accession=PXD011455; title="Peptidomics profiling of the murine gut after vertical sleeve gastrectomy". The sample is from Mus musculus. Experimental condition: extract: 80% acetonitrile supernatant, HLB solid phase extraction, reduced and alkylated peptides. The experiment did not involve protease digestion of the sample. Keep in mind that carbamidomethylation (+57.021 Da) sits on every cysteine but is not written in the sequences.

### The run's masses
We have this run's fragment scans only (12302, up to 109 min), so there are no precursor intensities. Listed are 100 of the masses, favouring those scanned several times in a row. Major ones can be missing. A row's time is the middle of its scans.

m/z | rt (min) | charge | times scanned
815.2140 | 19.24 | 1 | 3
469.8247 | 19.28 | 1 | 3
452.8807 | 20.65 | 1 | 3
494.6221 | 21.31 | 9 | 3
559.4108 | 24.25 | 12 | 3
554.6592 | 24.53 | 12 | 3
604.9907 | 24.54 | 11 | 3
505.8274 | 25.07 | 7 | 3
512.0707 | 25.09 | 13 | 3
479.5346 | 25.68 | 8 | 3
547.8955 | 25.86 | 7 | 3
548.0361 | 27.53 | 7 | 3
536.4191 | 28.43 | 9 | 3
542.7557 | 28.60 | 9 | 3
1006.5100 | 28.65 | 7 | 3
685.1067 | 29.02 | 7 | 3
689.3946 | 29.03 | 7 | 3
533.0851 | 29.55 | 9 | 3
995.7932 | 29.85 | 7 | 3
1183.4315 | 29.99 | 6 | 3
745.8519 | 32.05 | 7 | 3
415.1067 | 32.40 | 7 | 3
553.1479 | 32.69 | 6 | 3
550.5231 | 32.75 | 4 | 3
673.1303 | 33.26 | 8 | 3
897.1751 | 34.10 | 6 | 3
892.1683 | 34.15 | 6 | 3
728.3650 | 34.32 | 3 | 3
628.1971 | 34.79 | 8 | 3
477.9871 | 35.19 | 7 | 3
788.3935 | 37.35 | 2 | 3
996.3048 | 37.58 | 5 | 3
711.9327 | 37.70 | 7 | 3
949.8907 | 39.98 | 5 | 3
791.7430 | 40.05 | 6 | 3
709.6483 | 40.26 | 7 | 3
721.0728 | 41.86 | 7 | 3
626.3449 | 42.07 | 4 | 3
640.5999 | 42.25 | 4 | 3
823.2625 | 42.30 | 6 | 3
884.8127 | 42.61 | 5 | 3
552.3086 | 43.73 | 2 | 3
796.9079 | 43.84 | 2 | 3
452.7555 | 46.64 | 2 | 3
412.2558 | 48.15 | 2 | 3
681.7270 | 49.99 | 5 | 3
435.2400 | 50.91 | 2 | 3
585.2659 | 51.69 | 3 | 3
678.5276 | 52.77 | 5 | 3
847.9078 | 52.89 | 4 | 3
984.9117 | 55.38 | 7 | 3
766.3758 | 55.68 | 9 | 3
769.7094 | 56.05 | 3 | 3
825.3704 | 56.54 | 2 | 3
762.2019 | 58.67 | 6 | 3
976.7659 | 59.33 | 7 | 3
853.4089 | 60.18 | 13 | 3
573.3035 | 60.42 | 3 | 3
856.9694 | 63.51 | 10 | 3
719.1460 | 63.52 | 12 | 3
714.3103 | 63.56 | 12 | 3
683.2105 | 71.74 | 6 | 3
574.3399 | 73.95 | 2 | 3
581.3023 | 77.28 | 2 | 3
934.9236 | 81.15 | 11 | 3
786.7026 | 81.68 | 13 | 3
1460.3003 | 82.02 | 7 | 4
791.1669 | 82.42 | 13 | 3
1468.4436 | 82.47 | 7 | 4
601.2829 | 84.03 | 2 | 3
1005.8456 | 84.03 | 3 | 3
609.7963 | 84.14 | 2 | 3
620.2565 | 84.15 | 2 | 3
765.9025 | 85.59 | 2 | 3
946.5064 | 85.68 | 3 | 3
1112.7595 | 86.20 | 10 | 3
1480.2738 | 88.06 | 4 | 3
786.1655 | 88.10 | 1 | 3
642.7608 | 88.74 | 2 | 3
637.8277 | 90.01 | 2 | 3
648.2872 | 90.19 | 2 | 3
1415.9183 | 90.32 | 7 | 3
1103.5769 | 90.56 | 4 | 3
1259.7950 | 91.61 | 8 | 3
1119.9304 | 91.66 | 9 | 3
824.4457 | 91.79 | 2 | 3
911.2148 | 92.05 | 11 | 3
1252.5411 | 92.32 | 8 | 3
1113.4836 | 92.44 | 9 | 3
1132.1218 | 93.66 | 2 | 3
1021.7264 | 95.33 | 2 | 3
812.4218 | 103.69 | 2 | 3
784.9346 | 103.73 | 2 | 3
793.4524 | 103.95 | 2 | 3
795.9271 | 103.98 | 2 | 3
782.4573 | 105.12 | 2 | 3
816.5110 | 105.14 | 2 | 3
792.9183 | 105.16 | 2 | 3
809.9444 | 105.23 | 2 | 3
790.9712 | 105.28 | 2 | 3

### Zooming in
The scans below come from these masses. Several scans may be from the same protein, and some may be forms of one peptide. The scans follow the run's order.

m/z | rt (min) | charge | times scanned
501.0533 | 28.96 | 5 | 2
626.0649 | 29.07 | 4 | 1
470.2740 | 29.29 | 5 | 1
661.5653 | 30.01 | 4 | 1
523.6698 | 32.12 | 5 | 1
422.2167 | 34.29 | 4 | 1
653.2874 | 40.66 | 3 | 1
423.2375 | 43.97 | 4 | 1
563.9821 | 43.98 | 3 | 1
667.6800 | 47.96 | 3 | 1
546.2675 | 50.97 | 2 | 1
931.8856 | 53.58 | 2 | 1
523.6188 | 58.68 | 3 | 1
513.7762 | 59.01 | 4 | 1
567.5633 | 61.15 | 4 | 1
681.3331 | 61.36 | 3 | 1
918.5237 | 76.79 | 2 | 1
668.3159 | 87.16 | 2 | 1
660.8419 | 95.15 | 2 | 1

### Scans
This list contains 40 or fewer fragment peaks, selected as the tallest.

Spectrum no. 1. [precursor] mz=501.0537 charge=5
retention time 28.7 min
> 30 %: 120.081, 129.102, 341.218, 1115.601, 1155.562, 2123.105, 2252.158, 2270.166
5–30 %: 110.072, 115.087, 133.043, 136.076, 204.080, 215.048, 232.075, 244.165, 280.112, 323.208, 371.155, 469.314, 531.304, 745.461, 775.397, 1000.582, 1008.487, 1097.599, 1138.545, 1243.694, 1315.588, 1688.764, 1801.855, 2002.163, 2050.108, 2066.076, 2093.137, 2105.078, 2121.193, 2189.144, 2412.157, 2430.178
Top candidate: ACFGTQREGNHKPGTDYLKPPK
How sure: 90%
Source protein: Arginase-1 (Arg1, Q61176)
Interpreted peaks: Imm-H = 110.072, Imm-F = 120.081, y1-18 = 129.102, Imm-C(cam) = 133.043, Imm-Y = 136.076, a2 = 204.080, b2 = 232.075, y2 = 244.165, y3-18 = 323.208, y3 = 341.218, internal PGTD = 371.155, y4 = 469.314, y6 = 745.461, y10-18 = 1097.599, y10 = 1115.601, y11 = 1243.694, y18 = 2066.076, y19-18 = 2105.078, y19 = 2123.105, y20-18 = 2252.158, y20 = 2270.166, y21 = 2430.178

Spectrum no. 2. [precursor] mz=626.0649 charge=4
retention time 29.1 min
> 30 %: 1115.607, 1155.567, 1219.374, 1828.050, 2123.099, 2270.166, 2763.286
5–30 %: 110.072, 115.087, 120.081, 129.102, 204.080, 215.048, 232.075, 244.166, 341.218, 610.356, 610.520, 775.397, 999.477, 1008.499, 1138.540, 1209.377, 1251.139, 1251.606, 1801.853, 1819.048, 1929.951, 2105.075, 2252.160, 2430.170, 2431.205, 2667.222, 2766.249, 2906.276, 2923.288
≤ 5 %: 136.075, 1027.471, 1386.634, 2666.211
The same neutral mass as scan 1, at another charge and at about the same time. Recurring here: that scan's b2, y2, y3, y10, y19 and y20.
Top candidate: ACFGTQREGNHKPGTDYLKPPK
How sure: 90%
Source protein: Arginase-1 (Arg1, Q61176)
Interpreted peaks: Imm-H = 110.072, Imm-F = 120.081, y1-18 = 129.102, Imm-Y = 136.075, a2 = 204.080, b2 = 232.075, y2 = 244.166, y3 = 341.218, y10 = 1115.607, b12 = 1386.634, y19-18 = 2105.075, y19 = 2123.099, y20-18 = 2252.160, y20 = 2270.166

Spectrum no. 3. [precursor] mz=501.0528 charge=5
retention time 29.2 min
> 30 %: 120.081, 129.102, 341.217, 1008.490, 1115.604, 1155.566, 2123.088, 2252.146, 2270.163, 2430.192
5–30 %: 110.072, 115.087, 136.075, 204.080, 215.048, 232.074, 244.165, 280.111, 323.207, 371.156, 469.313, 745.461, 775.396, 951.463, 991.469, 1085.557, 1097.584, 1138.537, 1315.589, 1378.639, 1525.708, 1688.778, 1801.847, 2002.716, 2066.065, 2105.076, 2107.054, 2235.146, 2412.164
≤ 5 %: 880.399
The same neutral mass as scan 2, in a different charge state and at about the same time. Recurring here: scan 2's b2, y2, y3, y10, y19 and y20.
Top candidate: ACFGTQREGNHKPGTDYLKPPK
How sure: 90%
Source protein: Arginase-1 (Arg1, Q61176)
Interpreted peaks: Imm-H = 110.072, Imm-F = 120.081, y1-18 = 129.102, Imm-Y = 136.075, a2 = 204.080, b2 = 232.074, y2 = 244.165, y3-18 = 323.207, y3 = 341.217, internal PGTD = 371.156, y4 = 469.313, y6 = 745.461, y10 = 1115.604, y18 = 2066.065, y19-18 = 2105.076, y19 = 2123.088, y20-18 = 2252.146, y20 = 2270.163, y21-18 = 2412.164, y21 = 2430.192

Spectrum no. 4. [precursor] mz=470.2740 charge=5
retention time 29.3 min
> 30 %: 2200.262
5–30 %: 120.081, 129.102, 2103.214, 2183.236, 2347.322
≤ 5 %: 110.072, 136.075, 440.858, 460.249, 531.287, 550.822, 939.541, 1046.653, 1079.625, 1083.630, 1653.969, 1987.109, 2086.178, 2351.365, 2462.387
Top candidate: FPVGRVHRLLRKGHYAERVG
How sure: 90%
Source protein: Histone H2AX (H2ax, P27661)
Interpreted peaks: Imm-H = 110.072, Imm-F = 120.081, Imm-Y = 136.075, y19(5+) = 440.858, y4 = 460.249, y5 = 531.287, b14 = 1653.969, y17-17 = 1987.109, y18-17 = 2086.178, y18 = 2103.214, y19-17 = 2183.236, y19 = 2200.262, parent = 2347.322

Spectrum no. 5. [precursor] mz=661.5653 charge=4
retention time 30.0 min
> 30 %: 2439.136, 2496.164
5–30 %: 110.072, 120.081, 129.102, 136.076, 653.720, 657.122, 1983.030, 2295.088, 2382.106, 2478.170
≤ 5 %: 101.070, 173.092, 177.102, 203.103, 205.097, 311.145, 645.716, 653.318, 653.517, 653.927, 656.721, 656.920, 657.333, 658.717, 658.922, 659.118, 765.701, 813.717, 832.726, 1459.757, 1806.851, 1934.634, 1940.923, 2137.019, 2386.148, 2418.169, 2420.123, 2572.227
Top candidate: no peptide assigned

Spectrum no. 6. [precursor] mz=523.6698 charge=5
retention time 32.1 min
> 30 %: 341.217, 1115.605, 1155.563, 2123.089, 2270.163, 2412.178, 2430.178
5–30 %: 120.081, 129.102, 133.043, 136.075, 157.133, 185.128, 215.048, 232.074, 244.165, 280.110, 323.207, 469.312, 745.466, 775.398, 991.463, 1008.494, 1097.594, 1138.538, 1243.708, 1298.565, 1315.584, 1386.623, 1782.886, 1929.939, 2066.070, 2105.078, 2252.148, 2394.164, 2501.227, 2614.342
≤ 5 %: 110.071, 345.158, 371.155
Against scan 1, this peptide measures about 113.08 Da heavier. Recurring here: that scan's y3, y4, y10, y11, y18, y19, y20 and y21. Shifted by that mass: that scan's b2 to 345.158 (b3 here).
Top candidate: LACFGTQREGNHKPGTDYLKPPK
How sure: 99%
Source protein: Arginase-1 (Arg1, Q61176)
Interpreted peaks: Imm-H = 110.071, Imm-F = 120.081, y1-18 = 129.102, Imm-C(cam) = 133.043, Imm-Y = 136.075, a2 = 157.133, b2 = 185.128, internal AC = 232.074, y2 = 244.165, y3-18 = 323.207, y3 = 341.217, b3 = 345.158, internal PGTD = 371.155, y4 = 469.312, y10-18 = 1097.594, y10 = 1115.605, y11 = 1243.708, y18 = 2066.070, y19-18 = 2105.078, y19 = 2123.089, y20-18 = 2252.148, y20 = 2270.163, y21-18 = 2412.178, y21 = 2430.178, y22 = 2501.227

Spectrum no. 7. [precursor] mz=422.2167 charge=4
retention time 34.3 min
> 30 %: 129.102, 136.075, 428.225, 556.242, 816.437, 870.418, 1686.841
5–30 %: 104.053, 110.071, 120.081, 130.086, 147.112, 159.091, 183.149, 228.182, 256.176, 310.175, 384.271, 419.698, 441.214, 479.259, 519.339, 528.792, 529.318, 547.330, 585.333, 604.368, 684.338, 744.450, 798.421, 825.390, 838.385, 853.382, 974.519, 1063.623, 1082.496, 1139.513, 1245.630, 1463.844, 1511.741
Top candidate: RVKYGPDWKDMYK
How sure: 99%
Source protein: Beta-hexosaminidase subunit alpha (Hexa, P29416)
Interpreted peaks: Imm-M = 104.053, b2-17(2+) = 120.081, y1-18 = 129.102, y1-17 = 130.086, Imm-Y = 136.075, y1 = 147.112, Imm-W = 159.091, a2 = 228.182, b2 = 256.176, y2 = 310.175, b3 = 384.271, y3 = 441.214, a4 = 519.339, b4-18 = 529.318, b4 = 547.330, y4 = 556.242, y5 = 684.338, b7-18 = 798.421, b7 = 816.437, y6-17 = 853.382, y6 = 870.418, y8 = 1082.496, y9 = 1139.513, b10 = 1245.630, y12-18 = 1511.741

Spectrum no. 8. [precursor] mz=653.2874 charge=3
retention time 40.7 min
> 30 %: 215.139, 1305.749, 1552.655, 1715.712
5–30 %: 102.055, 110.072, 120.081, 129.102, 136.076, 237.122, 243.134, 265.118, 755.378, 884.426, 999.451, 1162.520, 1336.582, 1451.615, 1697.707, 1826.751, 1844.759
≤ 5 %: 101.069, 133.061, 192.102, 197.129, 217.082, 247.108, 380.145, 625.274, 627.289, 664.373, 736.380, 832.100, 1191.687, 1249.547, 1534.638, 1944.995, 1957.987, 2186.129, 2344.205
Top candidate: LEYTDSSYDEKRYTMG
How sure: 99%
Source protein: Glutathione S-transferase Mu 1 (Gstm1, P10649)
Interpreted peaks: Imm-E = 102.055, Imm-Y = 136.076, a2 = 215.139, internal TD = 217.082, internal YT-28 = 237.122, b2 = 243.134, internal YT-18 = 247.108, internal YT = 265.118, internal YTD = 380.145, y10(2+) = 625.274, y5 = 627.289, y6 = 755.378, y7 = 884.426, y8 = 999.451, y9 = 1162.520, y10 = 1249.547, y11 = 1336.582, y12 = 1451.615, y13-18 = 1534.638, y13 = 1552.655, y14-18 = 1697.707, y14 = 1715.712, y15-18 = 1826.751, y15 = 1844.759

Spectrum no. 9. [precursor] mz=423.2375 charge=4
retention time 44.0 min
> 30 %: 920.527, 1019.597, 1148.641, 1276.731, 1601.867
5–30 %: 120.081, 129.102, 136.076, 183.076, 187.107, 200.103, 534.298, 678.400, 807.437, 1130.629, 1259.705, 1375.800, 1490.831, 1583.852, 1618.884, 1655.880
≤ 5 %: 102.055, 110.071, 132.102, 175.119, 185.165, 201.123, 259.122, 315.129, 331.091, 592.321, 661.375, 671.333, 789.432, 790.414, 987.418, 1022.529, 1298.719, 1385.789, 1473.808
Top candidate: AQDVKEVIEYARLR
How sure: 99%
Source protein: Beta-hexosaminidase subunit alpha (Hexa, P29416)
Interpreted peaks: Imm-E = 102.055, Imm-Y = 136.076, y1 = 175.119, b2-17 = 183.076, b2 = 200.103, b3 = 315.129, y5-17 = 661.375, b6 = 671.333, y5 = 678.400, y6-18 = 789.432, y6-17 = 790.414, y6 = 807.437, y7 = 920.527, y8 = 1019.597, y9-18 = 1130.629, y9 = 1148.641, y10-17 = 1259.705, y10 = 1276.731, y11 = 1375.800, y12-17 = 1473.808, y12 = 1490.831, y13-17 = 1601.867, y13 = 1618.884

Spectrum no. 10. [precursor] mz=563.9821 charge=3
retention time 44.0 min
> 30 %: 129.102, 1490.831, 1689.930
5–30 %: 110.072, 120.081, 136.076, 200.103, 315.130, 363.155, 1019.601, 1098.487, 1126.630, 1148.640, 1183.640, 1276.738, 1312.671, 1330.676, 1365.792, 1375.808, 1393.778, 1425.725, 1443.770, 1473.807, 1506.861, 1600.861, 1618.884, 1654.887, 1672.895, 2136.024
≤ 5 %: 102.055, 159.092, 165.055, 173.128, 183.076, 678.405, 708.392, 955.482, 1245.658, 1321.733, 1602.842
The same neutral mass as scan 9, at another charge and at about the same time. Recurring here: scan 9's b3, y5, y8, y9, y10, y11, y12 and y13.
Top candidate: AQDVKEVIEYARLR
How sure: 99%
Source protein: Beta-hexosaminidase subunit alpha (Hexa, P29416)
Interpreted peaks: Imm-E = 102.055, Imm-Y = 136.076, b2-17 = 183.076, b2 = 200.103, b3 = 315.130, y5 = 678.405, y8 = 1019.601, y9 = 1148.640, y10 = 1276.738, y11 = 1375.808, y12-17 = 1473.807, y12 = 1490.831, y13 = 1618.884, parent = 1689.930

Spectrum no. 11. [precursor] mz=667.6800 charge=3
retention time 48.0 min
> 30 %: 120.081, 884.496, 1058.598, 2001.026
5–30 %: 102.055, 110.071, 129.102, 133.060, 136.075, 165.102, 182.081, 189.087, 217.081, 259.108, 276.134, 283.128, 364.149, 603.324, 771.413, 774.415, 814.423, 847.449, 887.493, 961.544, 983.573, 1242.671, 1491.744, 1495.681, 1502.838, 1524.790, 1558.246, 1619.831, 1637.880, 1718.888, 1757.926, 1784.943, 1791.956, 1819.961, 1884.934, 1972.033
Top candidate: SEFLGKRPWFAGDKVTY
How sure: 90%
Source protein: Glutathione S-transferase Mu 1 (Gstm1, P10649) (or a close relative)
Interpreted peaks: Imm-E = 102.055, Imm-F = 120.081, Imm-Y = 136.075, y1 = 182.081, a2 = 189.087, b2 = 217.081, internal FAG = 276.134, y2 = 283.128, b3 = 364.149, b13 = 1491.744, y13 = 1524.790, b14 = 1619.831, y14 = 1637.880, b15 = 1718.888, y15 = 1784.943, a16 = 1791.956, b16 = 1819.961, parent = 2001.026

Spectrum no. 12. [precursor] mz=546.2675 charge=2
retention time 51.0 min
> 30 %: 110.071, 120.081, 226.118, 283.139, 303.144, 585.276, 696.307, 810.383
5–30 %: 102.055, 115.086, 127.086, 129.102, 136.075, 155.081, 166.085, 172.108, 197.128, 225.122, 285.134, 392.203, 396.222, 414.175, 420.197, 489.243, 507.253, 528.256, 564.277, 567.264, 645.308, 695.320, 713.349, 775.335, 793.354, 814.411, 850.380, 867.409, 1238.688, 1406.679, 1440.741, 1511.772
Top candidate: (pyro)-QLGPQGPQHF
How sure: 99%
Source protein: Gastrin (Gast, P48757)
Interpreted peaks: Imm-H = 110.071, Imm-F = 120.081, internal GP-28 = 127.086, internal GP = 155.081, y1 = 166.085, a2 = 197.128, b2 = 225.122, internal PQ = 226.118, internal GPQ = 283.139, y2-18 = 285.134, y2 = 303.144, internal LGPQ = 396.222, y3-17 = 414.175, internal GPQH = 420.197, b5-18 = 489.243, b5 = 507.253, y4 = 528.256, b6 = 564.277, y5 = 585.276, internal PQGPQH = 645.308, y6-17 = 696.307, y7-17 = 793.354, y7 = 810.383, y8-17 = 850.380, y8 = 867.409

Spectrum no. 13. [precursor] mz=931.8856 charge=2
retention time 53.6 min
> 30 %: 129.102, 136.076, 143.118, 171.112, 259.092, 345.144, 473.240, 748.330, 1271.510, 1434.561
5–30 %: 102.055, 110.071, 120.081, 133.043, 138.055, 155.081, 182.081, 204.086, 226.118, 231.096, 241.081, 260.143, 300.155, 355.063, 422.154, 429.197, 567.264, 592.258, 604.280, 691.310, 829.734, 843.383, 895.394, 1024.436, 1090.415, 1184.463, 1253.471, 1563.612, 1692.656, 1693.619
Top candidate: AVEEYSCEFGSMKYY
How sure: 99%
Source protein: Solute carrier family 25 member 3 (Slc25a3, Q8VEM8)
Interpreted peaks: Imm-E = 102.055, Imm-F = 120.081, Imm-C(cam) = 133.043, Imm-Y = 136.076, a2 = 143.118, b2 = 171.112, y1 = 182.081, internal EE-28 = 231.096, internal EE-18 = 241.081, internal EE = 259.092, internal MK = 260.143, b3 = 300.155, y2 = 345.144, internal EEY = 422.154, b4 = 429.197, y3 = 473.240, b5 = 592.258, y4 = 604.280, y5 = 691.310, y6 = 748.330, y7 = 895.394, y8 = 1024.436, y9 = 1184.463, y10 = 1271.510, y11 = 1434.561, y12 = 1563.612, y13 = 1692.656

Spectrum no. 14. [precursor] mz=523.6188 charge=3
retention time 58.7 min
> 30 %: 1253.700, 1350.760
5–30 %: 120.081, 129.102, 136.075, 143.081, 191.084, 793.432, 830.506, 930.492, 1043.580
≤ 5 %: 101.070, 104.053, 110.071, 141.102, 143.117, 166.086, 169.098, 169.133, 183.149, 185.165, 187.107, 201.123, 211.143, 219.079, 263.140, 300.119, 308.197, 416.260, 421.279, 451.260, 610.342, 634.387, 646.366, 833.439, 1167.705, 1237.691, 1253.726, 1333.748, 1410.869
Top candidate: SMPPILHFNRPFL
How sure: 99%
Source protein: Alpha-1-antitrypsin 1-5 (Serpina1e, Q00898)
Interpreted peaks: Imm-M = 104.053, Imm-H = 110.071, Imm-F = 120.081, internal PI-28 = 183.149, a2 = 191.084, internal PI = 211.143, b2 = 219.079, internal PPI = 308.197, internal PPIL = 421.279, y5 = 646.366, y6 = 793.432, y7 = 930.492, y8 = 1043.580, y10 = 1253.726, y11-17 = 1333.748, y11 = 1350.760

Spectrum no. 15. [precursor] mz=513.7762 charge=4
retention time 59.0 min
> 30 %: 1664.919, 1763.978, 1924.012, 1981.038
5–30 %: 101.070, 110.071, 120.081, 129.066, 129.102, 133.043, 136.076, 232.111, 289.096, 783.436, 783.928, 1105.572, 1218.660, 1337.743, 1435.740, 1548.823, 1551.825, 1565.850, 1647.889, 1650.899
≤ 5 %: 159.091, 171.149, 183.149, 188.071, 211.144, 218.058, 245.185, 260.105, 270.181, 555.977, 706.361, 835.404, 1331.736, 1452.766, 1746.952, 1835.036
Top candidate: AGCVVLDEAFRRYRNLL
How sure: 99%
Source protein: Beta-hexosaminidase subunit alpha (Hexa, P29416)
Interpreted peaks: a2 = 101.070, Imm-F = 120.081, b2 = 129.066, Imm-C(cam) = 133.043, Imm-Y = 136.076, internal GC = 218.058, internal CV-28 = 232.111, y2 = 245.185, internal CV = 260.105, b3 = 289.096, y12(2+) = 783.436, y10 = 1337.743, y11-17 = 1435.740, y11 = 1452.766, y12-17 = 1548.823, y12 = 1565.850, y13-17 = 1647.889, y13 = 1664.919, y14-17 = 1746.952, y14 = 1763.978, y15 = 1924.012, y16 = 1981.038

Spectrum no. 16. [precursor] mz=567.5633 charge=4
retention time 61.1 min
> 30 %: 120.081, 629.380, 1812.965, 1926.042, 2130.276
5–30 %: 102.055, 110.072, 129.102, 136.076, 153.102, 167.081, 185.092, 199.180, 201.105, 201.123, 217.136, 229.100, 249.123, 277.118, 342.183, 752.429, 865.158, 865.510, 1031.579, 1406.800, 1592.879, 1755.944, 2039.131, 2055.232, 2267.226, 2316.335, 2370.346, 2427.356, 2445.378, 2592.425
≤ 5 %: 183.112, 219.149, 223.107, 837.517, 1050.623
Top candidate: PMILGYWNVRGLTHPIRML
How sure: 90%
Source protein: Glutathione S-transferase Mu 1 (Gstm1, P10649)
Interpreted peaks: Imm-H = 110.072, Imm-Y = 136.076, a2 = 201.105, b2 = 229.100, b3 = 342.183, y5 = 629.380, y12 = 1406.800, y13 = 1592.879, y14 = 1755.944, y15 = 1812.965, y16 = 1926.042, y17 = 2039.131, parent = 2267.226

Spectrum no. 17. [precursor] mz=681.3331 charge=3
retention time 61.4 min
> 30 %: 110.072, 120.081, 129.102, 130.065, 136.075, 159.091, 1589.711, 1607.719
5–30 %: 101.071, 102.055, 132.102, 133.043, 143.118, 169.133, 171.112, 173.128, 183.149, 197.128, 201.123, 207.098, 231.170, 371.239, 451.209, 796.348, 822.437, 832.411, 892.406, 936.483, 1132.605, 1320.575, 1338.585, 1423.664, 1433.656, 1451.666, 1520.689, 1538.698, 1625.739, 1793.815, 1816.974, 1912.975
Top candidate: LSGMLDVHHCSTLSSWVL
How sure: 90%
Source protein: Alpha-1-antitrypsin 1-5 (Serpina1e, Q00898) (or a close relative)
Interpreted peaks: Imm-H = 110.072, y1 = 132.102, Imm-C(cam) = 133.043, Imm-W = 159.091, a2 = 173.128, b2 = 201.123, y2 = 231.170, b12-18 = 1320.575, b12 = 1338.585, b13-18 = 1433.656, b13 = 1451.666, b14-18 = 1520.689, b14 = 1538.698, b15-18 = 1607.719, b15 = 1625.739, b16-18 = 1793.815

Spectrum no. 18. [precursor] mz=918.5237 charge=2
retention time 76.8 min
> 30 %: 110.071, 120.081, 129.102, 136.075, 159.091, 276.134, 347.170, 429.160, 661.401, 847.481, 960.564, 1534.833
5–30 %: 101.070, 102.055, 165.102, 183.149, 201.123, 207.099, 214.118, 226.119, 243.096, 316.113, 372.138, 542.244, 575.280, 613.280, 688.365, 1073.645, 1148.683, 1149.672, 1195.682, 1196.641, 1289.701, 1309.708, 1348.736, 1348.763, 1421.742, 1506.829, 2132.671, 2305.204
Top candidate: FQALDIPKPAGPLWILG
How sure: 90%
Source protein: Napsin-A (Napsa, O09043)
Interpreted peaks: Imm-Q = 101.070, Imm-F = 120.081, Imm-W = 159.091, internal PAG = 226.119, b2 = 276.134, b3 = 347.170, b5 = 575.280, b6 = 688.365, y11 = 1148.683, b13 = 1348.763, b14 = 1534.833

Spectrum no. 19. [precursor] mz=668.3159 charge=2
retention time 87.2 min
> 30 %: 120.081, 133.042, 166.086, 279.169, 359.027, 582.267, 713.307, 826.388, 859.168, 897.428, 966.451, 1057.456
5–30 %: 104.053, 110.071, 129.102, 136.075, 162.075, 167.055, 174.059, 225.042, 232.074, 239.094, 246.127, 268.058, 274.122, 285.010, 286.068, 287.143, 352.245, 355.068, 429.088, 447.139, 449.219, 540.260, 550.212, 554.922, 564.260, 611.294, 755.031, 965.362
Top candidate: (ac)-MIASHMIACLF
How sure: 99%
Source protein: Hexokinase-2 (Hk2, O08528)
Interpreted peaks: Imm-M = 104.053, Imm-H = 110.071, Imm-F = 120.081, Imm-C(cam) = 133.042, y1 = 166.086, b1 = 174.059, internal AC = 232.074, internal CL-28 = 246.127, internal CL = 274.122, y2 = 279.169, b2 = 287.143, b8(2+) = 449.219, b5-18 = 564.260, b5 = 582.267, b6 = 713.307, b7 = 826.388, b8 = 897.428, b9 = 1057.456

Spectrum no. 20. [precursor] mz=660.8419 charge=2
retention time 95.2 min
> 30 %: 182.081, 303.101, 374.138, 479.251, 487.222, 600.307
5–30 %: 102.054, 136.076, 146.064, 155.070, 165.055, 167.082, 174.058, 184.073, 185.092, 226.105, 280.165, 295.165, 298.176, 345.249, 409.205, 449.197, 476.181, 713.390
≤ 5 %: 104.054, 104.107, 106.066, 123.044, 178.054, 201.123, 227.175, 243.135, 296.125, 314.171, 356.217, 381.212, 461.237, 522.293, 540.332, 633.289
Top candidate: (ac)-MEALILEPSLY
How sure: 99%
Source protein: Coatomer subunit zeta-1 (Copz1, P61924)
Interpreted peaks: Imm-E = 102.054, Imm-M = 104.054, Imm-Y = 136.076, a1 = 146.064, internal PS-18 = 167.082, b1 = 174.058, y1 = 182.081, internal PS = 185.092, internal SL = 201.123, internal LI = 227.175, internal LE = 243.135, internal PSL-18 = 280.165, y2 = 295.165, internal PSL = 298.176, b2 = 303.101, internal EAL = 314.171, internal ILE = 356.217, b3 = 374.138, y4-18 = 461.237, y4 = 479.251, b4 = 487.222, b5 = 600.307, b6 = 713.390

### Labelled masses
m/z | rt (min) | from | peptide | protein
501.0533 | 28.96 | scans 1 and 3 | ACFGTQREGNHKPGTDYLKPPK | Arg1
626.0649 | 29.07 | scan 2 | ACFGTQREGNHKPGTDYLKPPK | Arg1
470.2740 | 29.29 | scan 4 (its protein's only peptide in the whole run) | FPVGRVHRLLRKGHYAERVG | H2ax (rests on one peptide)
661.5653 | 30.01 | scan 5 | no label | -
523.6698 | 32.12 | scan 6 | LACFGTQREGNHKPGTDYLKPPK | Arg1
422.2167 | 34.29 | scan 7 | RVKYGPDWKDMYK | Hexa
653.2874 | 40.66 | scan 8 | LEYTDSSYDEKRYTMG | Gstm1
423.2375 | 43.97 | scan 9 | AQDVKEVIEYARLR | Hexa
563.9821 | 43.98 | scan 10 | AQDVKEVIEYARLR | Hexa
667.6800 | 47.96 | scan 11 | SEFLGKRPWFAGDKVTY | Gstm1 (or a close relative)
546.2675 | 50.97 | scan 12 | (pyro)-QLGPQGPQHF | Gast
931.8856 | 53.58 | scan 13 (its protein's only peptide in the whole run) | AVEEYSCEFGSMKYY | Slc25a3 (rests on one peptide)
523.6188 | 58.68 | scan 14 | SMPPILHFNRPFL | Serpina1e
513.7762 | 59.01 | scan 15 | AGCVVLDEAFRRYRNLL | Hexa
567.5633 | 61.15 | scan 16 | PMILGYWNVRGLTHPIRML | Gstm1
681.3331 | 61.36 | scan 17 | LSGMLDVHHCSTLSSWVL | Serpina1e (or a close relative)
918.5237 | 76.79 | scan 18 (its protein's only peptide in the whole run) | FQALDIPKPAGPLWILG | Napsa (rests on one peptide)
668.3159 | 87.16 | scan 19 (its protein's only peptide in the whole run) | (ac)-MIASHMIACLF | Hk2 (rests on one peptide)
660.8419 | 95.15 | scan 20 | (ac)-MEALILEPSLY | Copz1

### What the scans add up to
- Scans 1, 2, 3 and 6: 2 peptides of Arginase-1 (Arg1, Q61176). These scans cover residues 301-323 of its 323 residues.
- Scans 7, 9, 10 and 15: 3 peptides of Beta-hexosaminidase subunit alpha (Hexa, P29416). These scans cover residues 56-72, 236-249 and 423-435 of its 528 residues.
- Scans 8, 11 and 16: 3 peptides of Glutathione S-transferase Mu 1 (Gstm1, P10649). These scans cover residues 2-36 and 139-155 of its 218 residues. 1 of the peptides could also come from a close relative.
- Scans 14 and 17: 2 peptides of Alpha-1-antitrypsin 1-5 (Serpina1e, Q00898). These scans cover residues 241-258 and 378-390 of its 413 residues. 1 of the peptides could also come from a close relative.